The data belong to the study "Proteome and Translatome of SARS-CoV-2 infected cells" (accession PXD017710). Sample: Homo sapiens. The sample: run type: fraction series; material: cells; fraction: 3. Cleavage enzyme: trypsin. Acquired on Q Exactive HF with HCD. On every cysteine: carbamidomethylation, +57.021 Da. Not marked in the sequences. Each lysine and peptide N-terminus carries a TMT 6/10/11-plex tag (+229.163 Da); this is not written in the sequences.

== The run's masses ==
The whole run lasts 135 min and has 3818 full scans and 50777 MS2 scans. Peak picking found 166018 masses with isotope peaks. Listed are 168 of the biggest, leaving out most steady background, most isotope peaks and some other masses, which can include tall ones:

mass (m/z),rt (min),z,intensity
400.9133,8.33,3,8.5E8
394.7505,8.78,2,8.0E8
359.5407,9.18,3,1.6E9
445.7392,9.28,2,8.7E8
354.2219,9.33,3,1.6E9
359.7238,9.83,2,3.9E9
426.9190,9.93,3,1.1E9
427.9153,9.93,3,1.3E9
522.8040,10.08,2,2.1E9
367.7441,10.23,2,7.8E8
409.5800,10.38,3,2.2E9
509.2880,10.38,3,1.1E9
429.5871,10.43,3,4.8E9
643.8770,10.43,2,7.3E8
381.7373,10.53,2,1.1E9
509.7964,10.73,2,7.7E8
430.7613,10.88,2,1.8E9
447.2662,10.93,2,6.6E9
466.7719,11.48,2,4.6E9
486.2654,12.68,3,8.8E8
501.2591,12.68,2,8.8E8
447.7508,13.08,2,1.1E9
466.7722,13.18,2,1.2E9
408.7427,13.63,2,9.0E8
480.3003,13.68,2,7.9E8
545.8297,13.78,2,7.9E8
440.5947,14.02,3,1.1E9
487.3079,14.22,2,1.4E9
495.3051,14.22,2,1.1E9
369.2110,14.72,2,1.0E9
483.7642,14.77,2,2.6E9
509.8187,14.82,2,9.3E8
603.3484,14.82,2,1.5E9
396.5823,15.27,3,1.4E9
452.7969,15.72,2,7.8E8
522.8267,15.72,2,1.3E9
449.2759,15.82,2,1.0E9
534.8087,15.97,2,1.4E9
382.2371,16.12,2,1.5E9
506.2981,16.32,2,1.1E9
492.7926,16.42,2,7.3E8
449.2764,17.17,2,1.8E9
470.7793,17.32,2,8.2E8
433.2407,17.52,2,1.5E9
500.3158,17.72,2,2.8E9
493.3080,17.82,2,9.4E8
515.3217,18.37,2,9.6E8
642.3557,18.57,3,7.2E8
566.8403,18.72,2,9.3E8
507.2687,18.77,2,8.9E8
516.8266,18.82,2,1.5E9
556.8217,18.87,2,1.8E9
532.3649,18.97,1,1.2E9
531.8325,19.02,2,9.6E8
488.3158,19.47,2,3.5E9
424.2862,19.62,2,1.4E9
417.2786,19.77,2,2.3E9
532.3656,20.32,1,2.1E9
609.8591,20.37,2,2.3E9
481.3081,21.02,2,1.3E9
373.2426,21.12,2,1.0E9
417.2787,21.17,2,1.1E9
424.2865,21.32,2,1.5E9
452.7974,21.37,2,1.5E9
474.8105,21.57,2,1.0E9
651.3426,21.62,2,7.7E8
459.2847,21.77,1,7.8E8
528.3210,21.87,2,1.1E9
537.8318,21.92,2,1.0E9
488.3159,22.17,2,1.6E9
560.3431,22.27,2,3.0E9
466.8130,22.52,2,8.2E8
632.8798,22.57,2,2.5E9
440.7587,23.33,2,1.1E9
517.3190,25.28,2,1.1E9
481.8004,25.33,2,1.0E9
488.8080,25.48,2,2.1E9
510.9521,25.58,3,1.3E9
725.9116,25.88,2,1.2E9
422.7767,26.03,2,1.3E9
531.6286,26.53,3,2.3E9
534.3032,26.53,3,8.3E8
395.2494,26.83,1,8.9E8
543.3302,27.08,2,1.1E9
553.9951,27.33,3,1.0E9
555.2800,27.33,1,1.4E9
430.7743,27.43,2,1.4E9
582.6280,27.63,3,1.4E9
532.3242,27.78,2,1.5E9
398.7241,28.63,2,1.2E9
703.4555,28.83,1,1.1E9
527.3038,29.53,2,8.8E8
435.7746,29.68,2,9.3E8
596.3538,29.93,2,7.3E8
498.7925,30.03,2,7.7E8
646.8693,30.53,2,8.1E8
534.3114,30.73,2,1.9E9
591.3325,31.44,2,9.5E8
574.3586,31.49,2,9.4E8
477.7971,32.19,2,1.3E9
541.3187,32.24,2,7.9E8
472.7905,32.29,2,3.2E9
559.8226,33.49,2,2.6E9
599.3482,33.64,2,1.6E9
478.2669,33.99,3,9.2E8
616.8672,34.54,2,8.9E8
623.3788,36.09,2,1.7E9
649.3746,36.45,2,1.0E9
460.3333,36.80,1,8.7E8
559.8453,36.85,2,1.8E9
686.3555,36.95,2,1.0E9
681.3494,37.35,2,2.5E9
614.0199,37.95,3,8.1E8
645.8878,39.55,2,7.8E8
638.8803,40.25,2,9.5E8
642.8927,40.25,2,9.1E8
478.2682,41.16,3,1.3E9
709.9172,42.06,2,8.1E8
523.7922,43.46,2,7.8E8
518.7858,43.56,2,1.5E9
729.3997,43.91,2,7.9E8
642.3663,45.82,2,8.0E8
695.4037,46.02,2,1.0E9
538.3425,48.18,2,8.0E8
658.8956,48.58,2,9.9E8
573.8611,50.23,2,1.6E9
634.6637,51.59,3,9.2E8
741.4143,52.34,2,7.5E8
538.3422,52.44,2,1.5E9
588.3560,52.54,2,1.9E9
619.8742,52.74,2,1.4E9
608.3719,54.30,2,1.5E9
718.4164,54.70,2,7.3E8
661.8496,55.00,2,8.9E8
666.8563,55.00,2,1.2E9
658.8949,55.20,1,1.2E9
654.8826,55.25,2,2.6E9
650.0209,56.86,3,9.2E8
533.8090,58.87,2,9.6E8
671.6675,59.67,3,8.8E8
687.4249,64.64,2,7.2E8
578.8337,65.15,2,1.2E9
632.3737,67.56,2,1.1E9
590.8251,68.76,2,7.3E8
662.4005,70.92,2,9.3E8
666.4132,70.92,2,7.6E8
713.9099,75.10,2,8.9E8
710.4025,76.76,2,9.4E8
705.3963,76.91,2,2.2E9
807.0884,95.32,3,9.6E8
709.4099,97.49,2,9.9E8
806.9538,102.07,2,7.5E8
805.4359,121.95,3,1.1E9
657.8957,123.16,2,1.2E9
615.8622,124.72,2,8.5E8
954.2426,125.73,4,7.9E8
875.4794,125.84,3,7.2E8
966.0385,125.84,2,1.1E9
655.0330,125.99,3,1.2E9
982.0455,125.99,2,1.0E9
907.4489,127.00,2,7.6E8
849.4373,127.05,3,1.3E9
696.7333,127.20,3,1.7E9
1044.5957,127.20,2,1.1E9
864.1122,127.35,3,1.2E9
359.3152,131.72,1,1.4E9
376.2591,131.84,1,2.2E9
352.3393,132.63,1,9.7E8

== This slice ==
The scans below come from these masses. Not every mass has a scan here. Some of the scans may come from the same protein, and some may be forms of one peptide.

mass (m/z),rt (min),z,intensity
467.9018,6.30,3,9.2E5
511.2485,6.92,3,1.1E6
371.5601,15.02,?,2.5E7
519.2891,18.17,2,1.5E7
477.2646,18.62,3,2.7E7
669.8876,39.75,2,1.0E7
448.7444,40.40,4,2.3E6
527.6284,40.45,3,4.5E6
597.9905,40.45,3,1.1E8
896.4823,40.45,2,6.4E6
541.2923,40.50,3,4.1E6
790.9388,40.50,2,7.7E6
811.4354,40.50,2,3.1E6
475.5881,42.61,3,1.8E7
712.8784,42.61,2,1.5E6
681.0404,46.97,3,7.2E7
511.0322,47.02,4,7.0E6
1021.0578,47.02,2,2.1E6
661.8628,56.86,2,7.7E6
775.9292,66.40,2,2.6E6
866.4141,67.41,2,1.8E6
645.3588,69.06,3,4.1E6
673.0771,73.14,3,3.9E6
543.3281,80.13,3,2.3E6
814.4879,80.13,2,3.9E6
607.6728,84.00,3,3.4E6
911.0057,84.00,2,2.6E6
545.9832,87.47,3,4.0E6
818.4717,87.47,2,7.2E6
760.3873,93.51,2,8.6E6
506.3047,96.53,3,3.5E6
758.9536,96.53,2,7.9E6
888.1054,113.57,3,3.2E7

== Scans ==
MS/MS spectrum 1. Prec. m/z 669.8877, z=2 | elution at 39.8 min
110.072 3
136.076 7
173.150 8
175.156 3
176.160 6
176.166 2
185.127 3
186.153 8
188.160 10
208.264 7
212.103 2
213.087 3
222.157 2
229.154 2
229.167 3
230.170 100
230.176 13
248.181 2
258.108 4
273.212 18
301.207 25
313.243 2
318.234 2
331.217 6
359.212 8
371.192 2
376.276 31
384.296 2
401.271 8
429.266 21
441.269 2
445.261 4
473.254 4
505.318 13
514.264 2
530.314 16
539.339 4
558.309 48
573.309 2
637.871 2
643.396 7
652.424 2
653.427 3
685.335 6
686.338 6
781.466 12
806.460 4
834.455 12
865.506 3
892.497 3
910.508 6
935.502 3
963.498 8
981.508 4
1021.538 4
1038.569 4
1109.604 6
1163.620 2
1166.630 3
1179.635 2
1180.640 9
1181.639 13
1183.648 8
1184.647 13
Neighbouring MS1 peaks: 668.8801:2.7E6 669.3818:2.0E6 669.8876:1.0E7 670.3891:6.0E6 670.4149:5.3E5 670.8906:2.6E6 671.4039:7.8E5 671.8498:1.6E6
First choice: AQEIYEK
Conf.: very high, 98%
Assignments: 136.08 is imm. Y, 230.17 is cleaved tag, 258.11 is internal-QE, 273.21 is a1, 301.21 is b1, 371.19 is internal-QEI, 376.28 is y1, 401.27 is a2, 429.27 is b2, 505.32 is y2, 530.31 is a3, 558.31 is b3, 781.47 is y4, 806.46 is a5, 834.46 is b5, 892.50 is y5-H2O, 910.51 is y5, 935.50 is a6, 963.50 is b6, 1021.54 is y6-NH3, 1038.57 is y6

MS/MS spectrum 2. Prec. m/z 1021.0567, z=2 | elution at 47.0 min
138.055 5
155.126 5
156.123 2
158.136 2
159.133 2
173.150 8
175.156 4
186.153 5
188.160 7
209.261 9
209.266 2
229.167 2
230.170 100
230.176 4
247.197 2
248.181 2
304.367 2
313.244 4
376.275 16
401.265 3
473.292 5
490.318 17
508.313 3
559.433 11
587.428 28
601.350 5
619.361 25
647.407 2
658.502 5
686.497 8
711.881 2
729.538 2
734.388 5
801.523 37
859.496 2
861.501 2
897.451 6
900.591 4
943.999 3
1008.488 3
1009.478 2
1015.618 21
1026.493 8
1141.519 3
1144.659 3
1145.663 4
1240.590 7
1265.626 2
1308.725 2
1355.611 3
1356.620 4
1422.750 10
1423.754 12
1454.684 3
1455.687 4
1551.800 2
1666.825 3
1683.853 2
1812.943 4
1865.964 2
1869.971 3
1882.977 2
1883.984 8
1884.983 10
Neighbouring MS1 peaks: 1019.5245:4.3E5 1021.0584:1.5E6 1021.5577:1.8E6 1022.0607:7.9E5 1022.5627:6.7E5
First choice: KVDVDEYDENK
Conf.: very high, 99%
Assignments: 230.17 is cleaved tag, 376.28 is y1, 473.29 is y2-NH3, 490.32 is y2, 508.31 is b5(2+), 559.43 is a1, 587.43 is b1, 601.35 is y3-H2O, 619.36 is y3, 658.50 is a2, 686.50 is b2, 711.88 is b8(2+), 734.39 is y4, 801.52 is b3, 897.45 is y5, 900.59 is b4, 1008.49 is y6-H2O, 1015.62 is b5, 1026.49 is y6, 1141.52 is y7, 1144.66 is b6, 1145.66 is b6 isotope, 1240.59 is y8, 1355.61 is y9, 1356.62 is y9 isotope, 1422.75 is b8, 1423.75 is b8 isotope, 1454.68 is y10, 1455.69 is y10 isotope, 1551.80 is b9

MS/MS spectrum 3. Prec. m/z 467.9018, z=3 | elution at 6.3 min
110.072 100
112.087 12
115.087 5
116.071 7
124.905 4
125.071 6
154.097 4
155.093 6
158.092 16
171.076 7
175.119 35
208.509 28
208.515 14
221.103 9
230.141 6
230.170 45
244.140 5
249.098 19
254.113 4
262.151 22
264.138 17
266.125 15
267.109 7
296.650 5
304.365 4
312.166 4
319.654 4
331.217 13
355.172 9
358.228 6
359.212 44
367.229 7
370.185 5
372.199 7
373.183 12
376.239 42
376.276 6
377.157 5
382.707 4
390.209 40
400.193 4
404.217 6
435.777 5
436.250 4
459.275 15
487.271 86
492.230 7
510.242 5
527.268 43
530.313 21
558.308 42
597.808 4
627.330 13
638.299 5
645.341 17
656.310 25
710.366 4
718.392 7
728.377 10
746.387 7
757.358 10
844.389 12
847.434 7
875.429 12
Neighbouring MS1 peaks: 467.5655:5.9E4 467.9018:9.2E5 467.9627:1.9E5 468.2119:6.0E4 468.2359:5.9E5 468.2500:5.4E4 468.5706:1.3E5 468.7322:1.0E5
First choice: EQASTEHQSR
Conf.: very high, 99%
Assignments: 110.07 is imm. H, 112.09 is imm. R-NH3, 158.09 is y1-NH3, 175.12 is y1, 230.17 is cleaved tag, 244.14 is y2-H2O, 249.10 is internal-EH-H2O, 262.15 is y2, 264.14 is y4(2+), 266.13 is internal-HQ, 267.11 is internal-EH, 319.65 is y5-H2O(2+), 331.22 is a1, 359.21 is b1, 372.20 is y3-H2O, 373.18 is y3-NH3, 390.21 is y3, 459.28 is a2, 487.27 is b2, 510.24 is y4-NH3, 527.27 is y4, 530.31 is a3, 558.31 is b3, 627.33 is b4-H2O, 638.30 is y5-H2O, 645.34 is b4, 656.31 is y5, 718.39 is a5, 728.38 is b5-H2O, 746.39 is b5, 757.36 is y6, 844.39 is y7, 847.43 is a6, 875.43 is b6

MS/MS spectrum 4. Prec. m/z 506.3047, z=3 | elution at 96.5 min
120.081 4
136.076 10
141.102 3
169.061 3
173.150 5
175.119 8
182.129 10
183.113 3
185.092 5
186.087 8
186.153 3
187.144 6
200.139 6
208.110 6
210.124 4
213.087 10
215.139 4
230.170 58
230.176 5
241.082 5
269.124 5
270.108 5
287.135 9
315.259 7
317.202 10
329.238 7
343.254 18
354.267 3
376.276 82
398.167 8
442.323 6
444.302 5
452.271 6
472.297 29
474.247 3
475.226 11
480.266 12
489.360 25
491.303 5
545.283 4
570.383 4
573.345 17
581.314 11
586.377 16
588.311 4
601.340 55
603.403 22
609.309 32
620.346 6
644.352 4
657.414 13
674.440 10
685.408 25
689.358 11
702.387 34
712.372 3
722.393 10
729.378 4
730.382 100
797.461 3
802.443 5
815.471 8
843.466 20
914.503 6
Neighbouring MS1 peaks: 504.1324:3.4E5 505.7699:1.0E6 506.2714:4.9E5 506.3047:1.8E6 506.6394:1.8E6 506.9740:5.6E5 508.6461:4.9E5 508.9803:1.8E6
First choice: LEEELANLK
Conf.: very high, 99%
Assignments: 186.09 is internal-AN, 230.17 is cleaved tag, 315.26 is a1, 343.25 is b1, 376.28 is y1, 444.30 is a2, 472.30 is b2, 489.36 is y2, 573.35 is a3, 586.38 is y3-NH3, 601.34 is b3, 603.40 is y3, 657.41 is y4-NH3, 674.44 is y4, 702.39 is a4, 712.37 is b4-H2O, 730.38 is b4, 815.47 is a5, 843.47 is b5, 914.50 is b6

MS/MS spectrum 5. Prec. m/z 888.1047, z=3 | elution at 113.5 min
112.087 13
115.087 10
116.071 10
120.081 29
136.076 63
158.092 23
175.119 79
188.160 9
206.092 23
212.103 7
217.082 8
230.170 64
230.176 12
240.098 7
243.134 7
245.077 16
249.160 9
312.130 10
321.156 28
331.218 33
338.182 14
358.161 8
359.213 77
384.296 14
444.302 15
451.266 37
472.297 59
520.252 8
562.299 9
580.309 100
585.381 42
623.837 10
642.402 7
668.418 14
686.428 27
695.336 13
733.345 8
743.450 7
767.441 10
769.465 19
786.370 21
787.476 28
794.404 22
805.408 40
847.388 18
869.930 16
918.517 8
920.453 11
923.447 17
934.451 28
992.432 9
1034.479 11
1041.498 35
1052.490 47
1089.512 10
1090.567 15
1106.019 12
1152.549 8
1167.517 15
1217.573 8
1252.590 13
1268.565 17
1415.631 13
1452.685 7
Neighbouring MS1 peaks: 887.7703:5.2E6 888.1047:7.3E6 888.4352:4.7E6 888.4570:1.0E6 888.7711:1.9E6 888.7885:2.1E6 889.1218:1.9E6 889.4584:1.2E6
First choice: unidentified

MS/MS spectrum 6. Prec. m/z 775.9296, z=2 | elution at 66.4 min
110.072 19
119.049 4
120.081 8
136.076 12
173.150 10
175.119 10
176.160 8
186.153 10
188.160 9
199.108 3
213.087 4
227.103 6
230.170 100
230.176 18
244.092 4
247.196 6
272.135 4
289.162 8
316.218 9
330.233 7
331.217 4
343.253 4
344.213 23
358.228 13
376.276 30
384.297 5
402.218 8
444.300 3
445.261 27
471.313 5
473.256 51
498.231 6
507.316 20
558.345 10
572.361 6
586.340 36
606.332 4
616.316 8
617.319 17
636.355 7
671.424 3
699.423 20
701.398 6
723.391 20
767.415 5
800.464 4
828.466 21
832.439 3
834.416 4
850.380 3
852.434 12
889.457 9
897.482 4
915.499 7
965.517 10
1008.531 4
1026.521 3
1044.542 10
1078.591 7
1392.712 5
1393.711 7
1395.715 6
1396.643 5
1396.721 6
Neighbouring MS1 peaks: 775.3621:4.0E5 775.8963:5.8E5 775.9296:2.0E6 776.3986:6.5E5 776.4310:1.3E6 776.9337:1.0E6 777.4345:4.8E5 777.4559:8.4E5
First choice: NELLESEMK
Conf.: very high, 99%
Assignments: 230.17 is cleaved tag, 316.22 is a1, 344.21 is b1, 376.28 is y1, 445.26 is a2, 473.26 is b2, 507.32 is y2, 558.35 is a3, 586.34 is b3, 636.36 is y3, 671.42 is a4, 699.42 is b4, 723.39 is y4, 767.42 is prec-NH3(2+), 828.47 is b5, 834.42 is y5-H2O, 852.43 is y5, 897.48 is b6-H2O, 915.50 is b6, 965.52 is y6, 1026.52 is b7-H2O, 1044.54 is b7

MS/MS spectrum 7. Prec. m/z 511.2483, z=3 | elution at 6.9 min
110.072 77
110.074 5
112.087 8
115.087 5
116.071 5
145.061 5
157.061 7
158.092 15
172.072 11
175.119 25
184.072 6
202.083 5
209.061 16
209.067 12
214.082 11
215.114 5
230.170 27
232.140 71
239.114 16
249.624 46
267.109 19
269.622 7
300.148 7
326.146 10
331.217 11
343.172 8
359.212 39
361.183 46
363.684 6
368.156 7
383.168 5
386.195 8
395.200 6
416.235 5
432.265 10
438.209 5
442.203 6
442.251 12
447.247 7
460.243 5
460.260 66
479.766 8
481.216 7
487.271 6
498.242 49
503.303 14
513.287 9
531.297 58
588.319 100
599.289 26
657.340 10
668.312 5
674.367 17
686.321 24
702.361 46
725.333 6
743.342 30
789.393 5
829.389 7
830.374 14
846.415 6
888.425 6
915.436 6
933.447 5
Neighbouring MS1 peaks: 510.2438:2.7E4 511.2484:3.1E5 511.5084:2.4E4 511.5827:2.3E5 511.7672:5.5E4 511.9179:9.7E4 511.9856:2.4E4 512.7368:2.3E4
First choice: ETAGNSGSTHEGR
Conf.: very high, 99%
Assignments: 110.07 is imm. H, 112.09 is imm. R-NH3, 145.06 is internal-SG, 158.09 is y1-NH3, 172.07 is internal-GN, 175.12 is y1, 184.07 is internal-NS-H2O, 202.08 is internal-NS, 215.11 is y2-NH3, 230.17 is cleaved tag, 232.14 is y2, 239.11 is internal-TH, 249.62 is y4(2+), 267.11 is internal-HE, 300.15 is y5(2+), 326.15 is internal-STH, 331.22 is a1, 343.17 is y3-H2O, 359.21 is b1, 361.18 is y3, 368.16 is internal-THE, 383.17 is internal-GSTH, 432.27 is a2, 442.25 is b2-H2O, 460.26 is b2, 481.22 is y4-NH3, 498.24 is y4, 503.30 is a3, 513.29 is b3-H2O, 531.30 is b3, 588.32 is b4, 599.29 is y5, 668.31 is y6-H2O, 674.37 is a5, 686.32 is y6, 702.36 is b5, 725.33 is y7-H2O, 743.34 is y7, 789.39 is b6, 829.39 is b7-NH3, 830.37 is y8, 846.42 is b7, 915.44 is b8-H2O, 933.45 is b8

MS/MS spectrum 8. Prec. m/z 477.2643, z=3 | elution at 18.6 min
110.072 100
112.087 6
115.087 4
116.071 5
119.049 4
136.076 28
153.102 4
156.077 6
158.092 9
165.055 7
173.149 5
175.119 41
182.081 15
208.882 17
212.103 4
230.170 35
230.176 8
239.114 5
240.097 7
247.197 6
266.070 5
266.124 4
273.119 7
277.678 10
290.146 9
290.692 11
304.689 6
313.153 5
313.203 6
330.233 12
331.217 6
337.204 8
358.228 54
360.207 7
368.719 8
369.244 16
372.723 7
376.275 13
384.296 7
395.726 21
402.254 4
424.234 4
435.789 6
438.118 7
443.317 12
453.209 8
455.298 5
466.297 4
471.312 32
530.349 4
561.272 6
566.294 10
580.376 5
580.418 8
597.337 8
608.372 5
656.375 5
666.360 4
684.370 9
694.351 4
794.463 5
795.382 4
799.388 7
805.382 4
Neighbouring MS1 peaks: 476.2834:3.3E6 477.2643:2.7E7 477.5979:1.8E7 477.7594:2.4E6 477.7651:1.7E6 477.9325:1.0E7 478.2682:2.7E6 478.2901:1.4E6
First choice: QIHQQLYDR
Conf.: very high, 99%
Assignments: 110.07 is imm. H, 112.09 is imm. R-NH3, 136.08 is imm. Y, 158.09 is y1-NH3, 175.12 is y1, 230.17 is cleaved tag, 266.12 is internal-HQ, 273.12 is y2-NH3, 290.15 is y2, 304.69 is b3(2+), 330.23 is a1, 358.23 is b1, 360.21 is b4-NH3(2+), 368.72 is b4(2+), 424.23 is b5-NH3(2+), 443.32 is a2, 453.21 is y3, 471.31 is b2, 566.29 is y4, 580.38 is a3, 608.37 is b3, 694.35 is y5, 805.38 is y6-NH3

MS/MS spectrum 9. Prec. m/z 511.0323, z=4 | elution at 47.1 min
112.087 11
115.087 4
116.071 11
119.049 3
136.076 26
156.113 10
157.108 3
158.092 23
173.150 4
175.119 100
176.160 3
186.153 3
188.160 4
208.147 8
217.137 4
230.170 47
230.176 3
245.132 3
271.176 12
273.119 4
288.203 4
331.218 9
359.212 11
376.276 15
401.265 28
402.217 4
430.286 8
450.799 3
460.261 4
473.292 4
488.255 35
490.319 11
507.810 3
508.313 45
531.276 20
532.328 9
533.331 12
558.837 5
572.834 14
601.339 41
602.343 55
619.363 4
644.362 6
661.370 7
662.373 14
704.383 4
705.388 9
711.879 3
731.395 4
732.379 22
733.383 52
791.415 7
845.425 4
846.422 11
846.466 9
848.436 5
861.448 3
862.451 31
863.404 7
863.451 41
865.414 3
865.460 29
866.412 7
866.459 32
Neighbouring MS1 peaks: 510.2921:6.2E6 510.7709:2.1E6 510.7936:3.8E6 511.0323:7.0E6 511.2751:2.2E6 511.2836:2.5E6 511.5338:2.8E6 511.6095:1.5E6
The same neutral mass as scan 2, at another charge and at about the same time. The peaks in common include scan 2's b5(2+), b8(2+), y1, y2 and y3.
First choice: KVDVDEYDENK
Conf.: very high, 99%
Assignments: 136.08 is imm. Y, 230.17 is cleaved tag, 376.28 is y1, 401.27 is b3(2+), 450.80 is b4(2+), 473.29 is y2-NH3, 490.32 is y2, 508.31 is b5(2+), 572.83 is b6(2+), 619.36 is y3, 711.88 is b8(2+)

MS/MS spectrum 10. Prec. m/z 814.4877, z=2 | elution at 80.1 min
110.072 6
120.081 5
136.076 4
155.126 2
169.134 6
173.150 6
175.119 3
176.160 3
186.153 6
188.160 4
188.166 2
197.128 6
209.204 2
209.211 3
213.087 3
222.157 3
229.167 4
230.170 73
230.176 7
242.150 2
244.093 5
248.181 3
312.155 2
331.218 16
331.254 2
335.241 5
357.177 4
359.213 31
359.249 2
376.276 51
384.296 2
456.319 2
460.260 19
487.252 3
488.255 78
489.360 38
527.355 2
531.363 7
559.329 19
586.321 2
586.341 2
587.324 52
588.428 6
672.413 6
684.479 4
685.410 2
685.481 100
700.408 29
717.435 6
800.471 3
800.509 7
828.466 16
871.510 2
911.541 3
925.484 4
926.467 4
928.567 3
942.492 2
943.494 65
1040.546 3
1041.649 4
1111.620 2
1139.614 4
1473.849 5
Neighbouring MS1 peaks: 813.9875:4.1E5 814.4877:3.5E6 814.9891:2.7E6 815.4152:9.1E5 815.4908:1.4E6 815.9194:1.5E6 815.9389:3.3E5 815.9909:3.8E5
First choice: EEVLQDPVLK
Conf.: very high, 99%
Assignments: 169.13 is internal-PV-CO, 197.13 is internal-PV, 213.09 is internal-DP, 230.17 is cleaved tag, 242.15 is internal-LQ, 244.09 is internal-QD, 312.16 is internal-DPV, 331.22 is a1, 357.18 is internal-LQD, 359.21 is b1, 359.25 is y1-NH3, 376.28 is y1, 460.26 is a2, 488.26 is b2, 489.36 is y2, 559.33 is a3, 587.32 is b3, 588.43 is y3, 672.41 is a4, 685.48 is y4, 700.41 is b4, 800.47 is a5, 800.51 is y5, 828.47 is b5, 911.54 is y6-NH3, 925.48 is b6-H2O, 926.47 is b6-NH3, 928.57 is y6, 943.49 is b6, 1040.55 is b7, 1041.65 is y7, 1111.62 is a8, 1139.61 is b8

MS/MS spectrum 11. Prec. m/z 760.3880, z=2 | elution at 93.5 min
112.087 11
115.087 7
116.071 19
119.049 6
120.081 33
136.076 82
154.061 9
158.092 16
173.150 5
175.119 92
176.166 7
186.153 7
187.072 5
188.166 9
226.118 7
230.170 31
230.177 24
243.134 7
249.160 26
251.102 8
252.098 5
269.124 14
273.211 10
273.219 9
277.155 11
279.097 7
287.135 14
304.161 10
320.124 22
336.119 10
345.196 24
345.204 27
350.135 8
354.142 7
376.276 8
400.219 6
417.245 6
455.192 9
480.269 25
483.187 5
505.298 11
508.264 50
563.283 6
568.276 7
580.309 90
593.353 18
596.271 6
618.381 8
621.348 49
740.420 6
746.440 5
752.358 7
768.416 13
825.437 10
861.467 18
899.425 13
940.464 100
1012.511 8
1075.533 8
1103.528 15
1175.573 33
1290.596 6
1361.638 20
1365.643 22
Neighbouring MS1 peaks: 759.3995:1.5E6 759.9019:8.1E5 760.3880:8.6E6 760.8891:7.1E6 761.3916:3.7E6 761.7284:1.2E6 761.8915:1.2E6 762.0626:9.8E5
First choice: DYIFGN(+0.98)YIER
Conf.: very high, 99%
Assignments: 112.09 is imm. R-NH3, 120.08 is imm. F, 136.08 is imm. Y, 158.09 is y1-NH3, 175.12 is y1, 230.17 is cleaved tag, 243.13 is internal-IE, 249.16 is internal-YI-CO, 251.10 is internal-N(+0.98)Y-CO, 277.16 is internal-YI, 279.10 is internal-N(+0.98)Y, 287.14 is y2-NH3, 304.16 is y2, 320.12 is internal-FGN(+0.98), 336.12 is internal-GN(+0.98)Y, 345.20 is b1, 400.22 is y3-NH3, 417.25 is y3, 480.27 is a2, 483.19 is internal-FGN(+0.98)Y, 508.26 is b2, 563.28 is y4-NH3, 580.31 is y4, 593.35 is a3, 621.35 is b3, 740.42 is a4, 752.36 is y6, 768.42 is b4, 825.44 is b5, 899.43 is y7, 940.46 is b6, 1012.51 is y8, 1075.53 is a7, 1103.53 is b7, 1175.57 is y9

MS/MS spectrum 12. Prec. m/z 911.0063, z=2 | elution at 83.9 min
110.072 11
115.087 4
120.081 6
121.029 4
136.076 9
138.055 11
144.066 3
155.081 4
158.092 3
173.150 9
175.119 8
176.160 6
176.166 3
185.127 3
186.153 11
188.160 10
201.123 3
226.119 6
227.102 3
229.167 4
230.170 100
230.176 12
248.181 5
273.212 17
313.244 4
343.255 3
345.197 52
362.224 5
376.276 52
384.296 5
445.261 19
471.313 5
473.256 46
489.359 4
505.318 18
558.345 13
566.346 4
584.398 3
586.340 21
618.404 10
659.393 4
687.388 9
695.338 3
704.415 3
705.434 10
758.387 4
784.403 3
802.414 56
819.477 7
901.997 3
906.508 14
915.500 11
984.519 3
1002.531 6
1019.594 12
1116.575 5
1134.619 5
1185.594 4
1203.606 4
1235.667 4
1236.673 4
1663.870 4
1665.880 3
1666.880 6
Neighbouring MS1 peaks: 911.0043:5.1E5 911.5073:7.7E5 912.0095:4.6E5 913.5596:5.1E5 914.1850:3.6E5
First choice: DQLTDLSNSLEK
Conf.: very high, 99%
Assignments: 201.12 is internal-LS, 230.17 is cleaved tag, 345.20 is b1, 376.28 is y1, 445.26 is a2, 473.26 is b2, 505.32 is y2, 558.35 is a3, 586.34 is b3, 618.40 is y3, 659.39 is a4, 687.39 is b4, 705.43 is y4, 784.40 is b5-H2O, 802.41 is b5, 819.48 is y5, 902.00 is prec-H2O(2+), 906.51 is y6, 915.50 is b6, 984.52 is b7-H2O, 1002.53 is b7, 1019.59 is y7, 1116.58 is b8, 1134.62 is y8, 1185.59 is b9-H2O, 1203.61 is b9, 1235.67 is y9, 1236.67 is y9 isotope

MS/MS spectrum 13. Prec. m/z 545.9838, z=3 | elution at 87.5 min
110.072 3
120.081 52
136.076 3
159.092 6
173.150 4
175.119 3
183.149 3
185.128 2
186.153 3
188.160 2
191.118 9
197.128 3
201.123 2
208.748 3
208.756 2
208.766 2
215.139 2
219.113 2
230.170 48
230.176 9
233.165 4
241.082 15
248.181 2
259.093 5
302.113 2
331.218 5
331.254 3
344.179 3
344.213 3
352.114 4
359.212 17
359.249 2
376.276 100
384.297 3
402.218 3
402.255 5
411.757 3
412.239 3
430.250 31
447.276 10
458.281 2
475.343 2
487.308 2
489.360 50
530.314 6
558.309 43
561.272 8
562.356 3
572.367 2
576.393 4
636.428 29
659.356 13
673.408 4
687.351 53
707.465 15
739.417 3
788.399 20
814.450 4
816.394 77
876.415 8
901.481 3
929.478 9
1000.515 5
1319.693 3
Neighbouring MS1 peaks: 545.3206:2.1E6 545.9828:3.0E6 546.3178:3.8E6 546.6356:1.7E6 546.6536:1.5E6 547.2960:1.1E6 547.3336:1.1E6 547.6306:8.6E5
First choice: EAQEEIAFLK
Conf.: very high, 99%
Assignments: 120.08 is imm. F, 185.13 is internal-IA, 191.12 is internal-AF-CO, 219.11 is internal-AF, 230.17 is cleaved tag, 241.08 is internal-EE-H2O, 259.09 is internal-EE, 331.22 is a1, 359.21 is b1, 359.25 is y1-NH3, 376.28 is y1, 402.26 is a2, 412.24 is b2-H2O, 430.25 is b2, 489.36 is y2, 530.31 is a3, 558.31 is b3, 636.43 is y3, 659.36 is a4, 687.35 is b4, 707.47 is y4, 788.40 is a5, 816.39 is b5, 901.48 is a6, 929.48 is b6, 1000.52 is b7

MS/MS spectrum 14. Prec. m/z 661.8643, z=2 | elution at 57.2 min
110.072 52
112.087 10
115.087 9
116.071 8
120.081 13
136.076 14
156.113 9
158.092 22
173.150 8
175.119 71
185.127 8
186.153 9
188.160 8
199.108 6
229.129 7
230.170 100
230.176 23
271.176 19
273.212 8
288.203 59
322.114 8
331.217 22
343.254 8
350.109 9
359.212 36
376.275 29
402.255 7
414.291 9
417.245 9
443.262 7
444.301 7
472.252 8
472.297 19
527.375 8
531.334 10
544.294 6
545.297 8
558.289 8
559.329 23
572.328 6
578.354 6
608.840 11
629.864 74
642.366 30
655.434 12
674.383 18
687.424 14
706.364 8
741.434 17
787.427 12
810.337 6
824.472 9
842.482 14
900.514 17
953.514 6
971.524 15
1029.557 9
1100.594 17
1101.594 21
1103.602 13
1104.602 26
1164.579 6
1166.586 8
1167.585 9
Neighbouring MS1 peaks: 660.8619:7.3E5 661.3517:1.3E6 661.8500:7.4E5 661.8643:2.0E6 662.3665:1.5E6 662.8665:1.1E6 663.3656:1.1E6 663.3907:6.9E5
First choice: ELSM(+15.99)VTELR
Conf.: very high, 99%
Assignments: 112.09 is imm. R-NH3, 158.09 is y1-NH3, 175.12 is y1, 230.17 is cleaved tag, 271.18 is y2-NH3, 288.20 is y2, 331.22 is a1, 359.21 is b1, 417.25 is y3, 444.30 is a2, 472.30 is b2, 531.33 is a3, 559.33 is b3, 629.86 is prec-CH4SO(2+), 642.37 is b4-CH4SO, 706.36 is b4, 741.43 is b5-CH4SO, 787.43 is b5-H2O, 842.48 is b6-CH4SO, 900.51 is y8-CH4SO, 971.52 is b7-CH4SO

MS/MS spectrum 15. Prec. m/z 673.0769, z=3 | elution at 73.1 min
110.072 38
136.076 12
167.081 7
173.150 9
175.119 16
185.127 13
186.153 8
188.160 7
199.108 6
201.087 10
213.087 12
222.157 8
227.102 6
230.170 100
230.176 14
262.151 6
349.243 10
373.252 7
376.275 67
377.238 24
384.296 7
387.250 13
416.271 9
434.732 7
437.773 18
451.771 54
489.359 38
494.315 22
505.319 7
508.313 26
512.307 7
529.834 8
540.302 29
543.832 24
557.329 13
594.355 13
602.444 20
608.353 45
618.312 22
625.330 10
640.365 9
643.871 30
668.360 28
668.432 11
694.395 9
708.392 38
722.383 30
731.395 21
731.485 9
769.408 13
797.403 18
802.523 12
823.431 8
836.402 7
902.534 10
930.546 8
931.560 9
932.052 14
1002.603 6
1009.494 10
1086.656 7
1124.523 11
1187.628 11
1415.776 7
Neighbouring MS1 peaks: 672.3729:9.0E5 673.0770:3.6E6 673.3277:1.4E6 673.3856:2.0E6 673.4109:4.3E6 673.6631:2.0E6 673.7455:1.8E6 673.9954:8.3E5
First choice: GKEELAEAEIIK
Conf.: very high, 99%
Assignments: 230.17 is cleaved tag, 376.28 is y1, 387.25 is b3(2+), 451.77 is b4(2+), 489.36 is y2, 508.31 is b5(2+), 543.83 is b6(2+), 602.44 is y3, 608.35 is b7(2+), 643.87 is b8(2+), 708.39 is b9(2+), 731.49 is y4, 802.52 is y5, 902.53 is b4, 931.56 is y6, 1002.60 is y7, 1086.66 is b6, 1415.78 is b9

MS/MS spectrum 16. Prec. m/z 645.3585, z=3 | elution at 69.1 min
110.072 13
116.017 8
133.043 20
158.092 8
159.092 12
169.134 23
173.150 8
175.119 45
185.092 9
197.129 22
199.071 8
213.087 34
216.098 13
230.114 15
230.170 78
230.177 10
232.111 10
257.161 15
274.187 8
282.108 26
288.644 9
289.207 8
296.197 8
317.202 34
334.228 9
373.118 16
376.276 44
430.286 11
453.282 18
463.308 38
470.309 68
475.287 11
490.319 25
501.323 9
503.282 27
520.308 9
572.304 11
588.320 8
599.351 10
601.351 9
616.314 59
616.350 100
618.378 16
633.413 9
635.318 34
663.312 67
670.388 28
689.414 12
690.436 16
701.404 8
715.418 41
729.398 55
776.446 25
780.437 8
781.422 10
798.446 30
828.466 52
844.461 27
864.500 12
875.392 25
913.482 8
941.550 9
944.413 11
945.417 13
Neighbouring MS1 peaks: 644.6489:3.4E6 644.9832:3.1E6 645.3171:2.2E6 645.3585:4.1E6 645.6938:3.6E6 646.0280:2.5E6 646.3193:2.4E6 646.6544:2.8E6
First choice: SLADVESQVSAQNK
Conf.: very high, 99%
Assignments: 230.17 is cleaved tag, 289.21 is a1, 317.20 is b1, 376.28 is y1, 430.29 is b2, 490.32 is y2, 501.32 is b3, 601.35 is y3-NH3, 616.35 is b4, 618.38 is y3, 689.41 is y4, 715.42 is b5, 776.45 is y5, 844.46 is b6, 913.48 is b7-H2O
Looks chimeric with: SWCPDCVQAEPVVR (3+), giving 175.12 is y1, 274.19 is y2, 470.31 is y4, 503.28 is b2, 599.35 is y5, 663.31 is b3, 670.39 is y6, 798.45 is y7, 875.39 is b5

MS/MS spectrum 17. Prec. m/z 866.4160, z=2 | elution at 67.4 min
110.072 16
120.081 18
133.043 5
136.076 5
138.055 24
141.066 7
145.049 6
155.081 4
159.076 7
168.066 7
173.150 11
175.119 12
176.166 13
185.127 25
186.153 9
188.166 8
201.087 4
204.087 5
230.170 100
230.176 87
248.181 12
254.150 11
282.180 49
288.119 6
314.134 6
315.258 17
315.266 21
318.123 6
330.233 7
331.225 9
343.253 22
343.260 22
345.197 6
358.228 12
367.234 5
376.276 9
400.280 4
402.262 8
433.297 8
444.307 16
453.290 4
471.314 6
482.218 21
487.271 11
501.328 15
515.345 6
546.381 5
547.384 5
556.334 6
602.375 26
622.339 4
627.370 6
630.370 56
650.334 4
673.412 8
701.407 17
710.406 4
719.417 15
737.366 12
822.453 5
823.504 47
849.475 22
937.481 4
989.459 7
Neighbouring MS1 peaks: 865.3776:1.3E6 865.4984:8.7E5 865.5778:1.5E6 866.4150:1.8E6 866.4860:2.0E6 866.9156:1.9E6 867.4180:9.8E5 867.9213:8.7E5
First choice: QEYSISPTDFCR
Conf.: high, 90%
Assignments: 120.08 is imm. F, 133.04 is imm. C(cam), 136.08 is imm. Y, 175.12 is y1, 230.17 is cleaved tag, 318.12 is y2-NH3, 330.23 is a1, 358.23 is b1, 482.22 is y3, 487.27 is b2, 622.34 is a3, 650.33 is b3, 737.37 is b4, 937.48 is b6

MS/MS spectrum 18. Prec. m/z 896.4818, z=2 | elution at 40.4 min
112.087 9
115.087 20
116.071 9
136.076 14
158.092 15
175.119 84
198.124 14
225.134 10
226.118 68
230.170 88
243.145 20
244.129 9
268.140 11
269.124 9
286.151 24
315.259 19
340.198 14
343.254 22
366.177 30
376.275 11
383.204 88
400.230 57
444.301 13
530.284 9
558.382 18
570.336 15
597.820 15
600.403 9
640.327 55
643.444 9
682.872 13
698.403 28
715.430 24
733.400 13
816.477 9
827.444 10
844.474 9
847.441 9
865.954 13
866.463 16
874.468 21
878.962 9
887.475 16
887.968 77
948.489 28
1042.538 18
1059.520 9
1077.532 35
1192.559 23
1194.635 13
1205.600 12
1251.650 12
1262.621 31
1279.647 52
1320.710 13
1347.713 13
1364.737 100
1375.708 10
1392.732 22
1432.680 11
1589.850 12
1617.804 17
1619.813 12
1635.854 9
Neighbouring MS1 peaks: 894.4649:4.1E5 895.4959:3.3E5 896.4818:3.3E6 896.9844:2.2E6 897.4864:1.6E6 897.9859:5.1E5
First choice: LTRDETNYGIPQR
Conf.: very high, 99%
Assignments: 112.09 is imm. R-NH3, 136.08 is imm. Y, 158.09 is y1-NH3, 175.12 is y1, 198.12 is internal-PQ-CO, 226.12 is internal-PQ, 230.17 is cleaved tag, 286.15 is y2-NH3, 315.26 is a1, 343.25 is b1, 383.20 is y3-NH3, 400.23 is y3, 444.30 is b2, 530.28 is b7(2+), 570.34 is y5, 600.40 is b3, 640.33 is b9(2+), 698.40 is b4-NH3, 715.43 is b4, 733.40 is y6, 816.48 is a5, 827.44 is b5-NH3, 844.47 is b5, 847.44 is y7, 887.48 is prec-H2O(2+), 887.97 is prec-NH3(2+), 948.49 is y8, 1042.54 is b7-NH3, 1059.52 is y9-H2O, 1077.53 is y9, 1192.56 is y10, 1205.60 is b8-NH3, 1251.65 is a9, 1262.62 is b9-NH3, 1279.65 is b9, 1364.74 is a10, 1375.71 is b10-NH3, 1392.73 is b10, 1432.68 is y12-NH3

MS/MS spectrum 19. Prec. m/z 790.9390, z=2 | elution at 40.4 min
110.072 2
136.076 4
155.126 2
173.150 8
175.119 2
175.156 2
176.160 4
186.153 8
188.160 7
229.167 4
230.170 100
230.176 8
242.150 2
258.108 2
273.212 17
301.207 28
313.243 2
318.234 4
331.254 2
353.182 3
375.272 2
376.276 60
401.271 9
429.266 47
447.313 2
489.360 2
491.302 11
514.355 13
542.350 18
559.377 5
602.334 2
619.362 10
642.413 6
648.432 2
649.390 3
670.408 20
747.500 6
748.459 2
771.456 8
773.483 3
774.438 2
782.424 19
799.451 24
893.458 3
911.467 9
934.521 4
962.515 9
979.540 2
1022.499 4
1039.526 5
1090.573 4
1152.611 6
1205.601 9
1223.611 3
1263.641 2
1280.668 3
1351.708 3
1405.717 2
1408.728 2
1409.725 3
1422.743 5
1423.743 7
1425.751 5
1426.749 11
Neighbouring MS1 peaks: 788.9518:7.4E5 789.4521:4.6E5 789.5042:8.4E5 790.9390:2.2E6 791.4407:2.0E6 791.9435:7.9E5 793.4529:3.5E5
First choice: AQLQEYQDK
Conf.: very high, 99%
Assignments: 136.08 is imm. Y, 230.17 is cleaved tag, 242.15 is internal-QL, 258.11 is internal-QE, 273.21 is a1, 301.21 is b1, 376.28 is y1, 401.27 is a2, 429.27 is b2, 491.30 is y2, 514.36 is a3, 542.35 is b3, 602.33 is y3-NH3, 619.36 is y3, 642.41 is a4, 670.41 is b4, 771.46 is a5, 782.42 is y4, 799.45 is b5, 893.46 is y5-H2O, 911.47 is y5, 934.52 is a6, 962.52 is b6, 1022.50 is y6-NH3, 1039.53 is y6, 1090.57 is b7, 1152.61 is y7, 1205.60 is b8, 1263.64 is y8-NH3, 1280.67 is y8

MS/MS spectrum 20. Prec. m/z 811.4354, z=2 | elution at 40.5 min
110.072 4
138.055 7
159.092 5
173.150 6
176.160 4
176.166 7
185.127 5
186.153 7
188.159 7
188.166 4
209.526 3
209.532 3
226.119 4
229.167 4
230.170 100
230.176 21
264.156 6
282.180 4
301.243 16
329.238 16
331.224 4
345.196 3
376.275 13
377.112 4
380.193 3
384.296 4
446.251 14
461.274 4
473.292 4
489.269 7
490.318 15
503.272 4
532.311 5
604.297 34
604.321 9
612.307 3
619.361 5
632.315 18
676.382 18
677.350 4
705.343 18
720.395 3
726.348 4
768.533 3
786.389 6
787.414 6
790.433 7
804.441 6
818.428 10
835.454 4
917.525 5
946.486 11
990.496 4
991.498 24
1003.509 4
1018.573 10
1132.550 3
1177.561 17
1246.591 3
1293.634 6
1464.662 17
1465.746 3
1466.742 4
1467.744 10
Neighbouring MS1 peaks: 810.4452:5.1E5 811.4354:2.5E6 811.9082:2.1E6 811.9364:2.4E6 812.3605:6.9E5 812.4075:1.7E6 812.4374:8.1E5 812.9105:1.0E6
First choice: VCDTLQGENK
Conf.: very high, 99%
Assignments: 230.17 is cleaved tag, 301.24 is a1, 329.24 is b1, 376.28 is y1, 377.11 is internal-CDT, 461.27 is a2, 473.29 is y2-NH3, 489.27 is b2, 490.32 is y2, 604.30 is b3, 619.36 is y3, 676.38 is y4, 677.35 is a4, 705.34 is b4, 787.41 is y5-NH3, 790.43 is a5, 804.44 is y5, 818.43 is b5, 917.53 is y6, 946.49 is b6, 1003.51 is b7, 1018.57 is y7, 1132.55 is b8, 1246.59 is b9, 1293.63 is y9

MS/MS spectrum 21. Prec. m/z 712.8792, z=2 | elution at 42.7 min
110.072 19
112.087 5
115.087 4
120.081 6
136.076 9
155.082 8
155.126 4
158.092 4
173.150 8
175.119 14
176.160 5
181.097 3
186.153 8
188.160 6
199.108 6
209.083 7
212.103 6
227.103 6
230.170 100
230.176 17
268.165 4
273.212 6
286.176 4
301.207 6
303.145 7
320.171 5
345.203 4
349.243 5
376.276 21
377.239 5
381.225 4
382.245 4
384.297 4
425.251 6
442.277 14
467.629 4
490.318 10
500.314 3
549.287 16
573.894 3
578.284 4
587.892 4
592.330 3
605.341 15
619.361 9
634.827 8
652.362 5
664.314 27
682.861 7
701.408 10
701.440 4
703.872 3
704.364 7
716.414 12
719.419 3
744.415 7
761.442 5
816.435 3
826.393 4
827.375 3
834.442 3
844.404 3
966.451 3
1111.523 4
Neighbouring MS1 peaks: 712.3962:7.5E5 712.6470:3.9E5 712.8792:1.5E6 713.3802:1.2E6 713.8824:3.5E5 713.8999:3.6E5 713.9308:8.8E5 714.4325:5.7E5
First choice: FGDDYRPGLR
Conf.: very high, 99%
Assignments: 112.09 is imm. R-NH3, 120.08 is imm. F, 136.08 is imm. Y, 158.09 is y1-NH3, 175.12 is y1, 230.17 is cleaved tag, 268.17 is internal-PGL, 349.24 is a1, 377.24 is b1, 381.23 is y6(2+), 425.25 is y4-NH3, 442.28 is y4, 549.29 is b3, 664.31 is b4, 703.87 is prec-H2O(2+), 704.36 is prec-NH3(2+), 744.42 is y6-NH3, 761.44 is y6, 827.38 is b5, 966.45 is b6-NH3

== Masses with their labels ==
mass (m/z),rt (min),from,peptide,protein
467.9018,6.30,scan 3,EQASTEHQSR,GOLGB1
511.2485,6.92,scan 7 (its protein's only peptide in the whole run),ETAGNSGSTHEGR,VIPAS39 (rests on one peptide)
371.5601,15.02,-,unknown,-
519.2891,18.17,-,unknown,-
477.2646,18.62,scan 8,QIHQQLYDR,TBCD
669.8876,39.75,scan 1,AQEIYEK,GOLGB1
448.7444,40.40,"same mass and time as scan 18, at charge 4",LTRDETNYGIPQR,RACK1
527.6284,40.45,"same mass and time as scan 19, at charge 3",AQLQEYQDK,GOLGB1
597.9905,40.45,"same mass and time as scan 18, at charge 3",LTRDETNYGIPQR,RACK1
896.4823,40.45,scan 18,LTRDETNYGIPQR,RACK1
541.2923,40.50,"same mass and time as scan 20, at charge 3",VCDTLQGENK,GOLGB1
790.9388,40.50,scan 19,AQLQEYQDK,GOLGB1
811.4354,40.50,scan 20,VCDTLQGENK,GOLGB1
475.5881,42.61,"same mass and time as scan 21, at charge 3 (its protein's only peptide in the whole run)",FGDDYRPGLR,HS2ST1 (rests on one peptide)
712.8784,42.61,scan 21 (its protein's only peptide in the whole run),FGDDYRPGLR,HS2ST1 (rests on one peptide)
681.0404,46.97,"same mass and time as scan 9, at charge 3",KVDVDEYDENK,ARPC5
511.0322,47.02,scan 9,KVDVDEYDENK,ARPC5
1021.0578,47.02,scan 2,KVDVDEYDENK,ARPC5
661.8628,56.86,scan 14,ELSM(+15.99)VTELR,GOLGB1
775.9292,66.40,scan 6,NELLESEMK,GOLGB1
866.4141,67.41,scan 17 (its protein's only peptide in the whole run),QEYSISPTDFCR,RHOT1 (rests on one peptide)
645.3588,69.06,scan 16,SLADVESQVSAQNK,GOLGB1
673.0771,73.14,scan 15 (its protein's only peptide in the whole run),GKEELAEAEIIK,INTS13 (rests on one peptide)
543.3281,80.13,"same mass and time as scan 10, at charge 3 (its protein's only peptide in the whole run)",EEVLQDPVLK,DHRS1 (rests on one peptide)
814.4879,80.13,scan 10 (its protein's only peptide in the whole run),EEVLQDPVLK,DHRS1 (rests on one peptide)
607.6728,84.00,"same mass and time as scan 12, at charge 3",DQLTDLSNSLEK,GOLGB1
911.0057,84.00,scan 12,DQLTDLSNSLEK,GOLGB1
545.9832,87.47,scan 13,EAQEEIAFLK,GOLGB1
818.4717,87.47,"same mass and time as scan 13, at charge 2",EAQEEIAFLK,GOLGB1
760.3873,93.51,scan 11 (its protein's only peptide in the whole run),DYIFGN(+0.98)YIER,ITIH3 (rests on one peptide)
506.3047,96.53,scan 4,LEEELANLK,GOLGB1
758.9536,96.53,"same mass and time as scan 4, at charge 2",LEEELANLK,GOLGB1
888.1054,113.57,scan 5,unknown,-

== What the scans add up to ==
- Scans 1, 3, 4, 6, 12, 13, 14, 16, 19 and 20: 10 peptides of Golgin subfamily B member 1 (GOLGB1, Q14789). These scans cover residues 568-577, 638-647, 703-709, 755-763, 1012-1020, 1519-1532, 1951-1959, 2278-2287, 2319-2330 and 2919-2927 of its 3259 residues.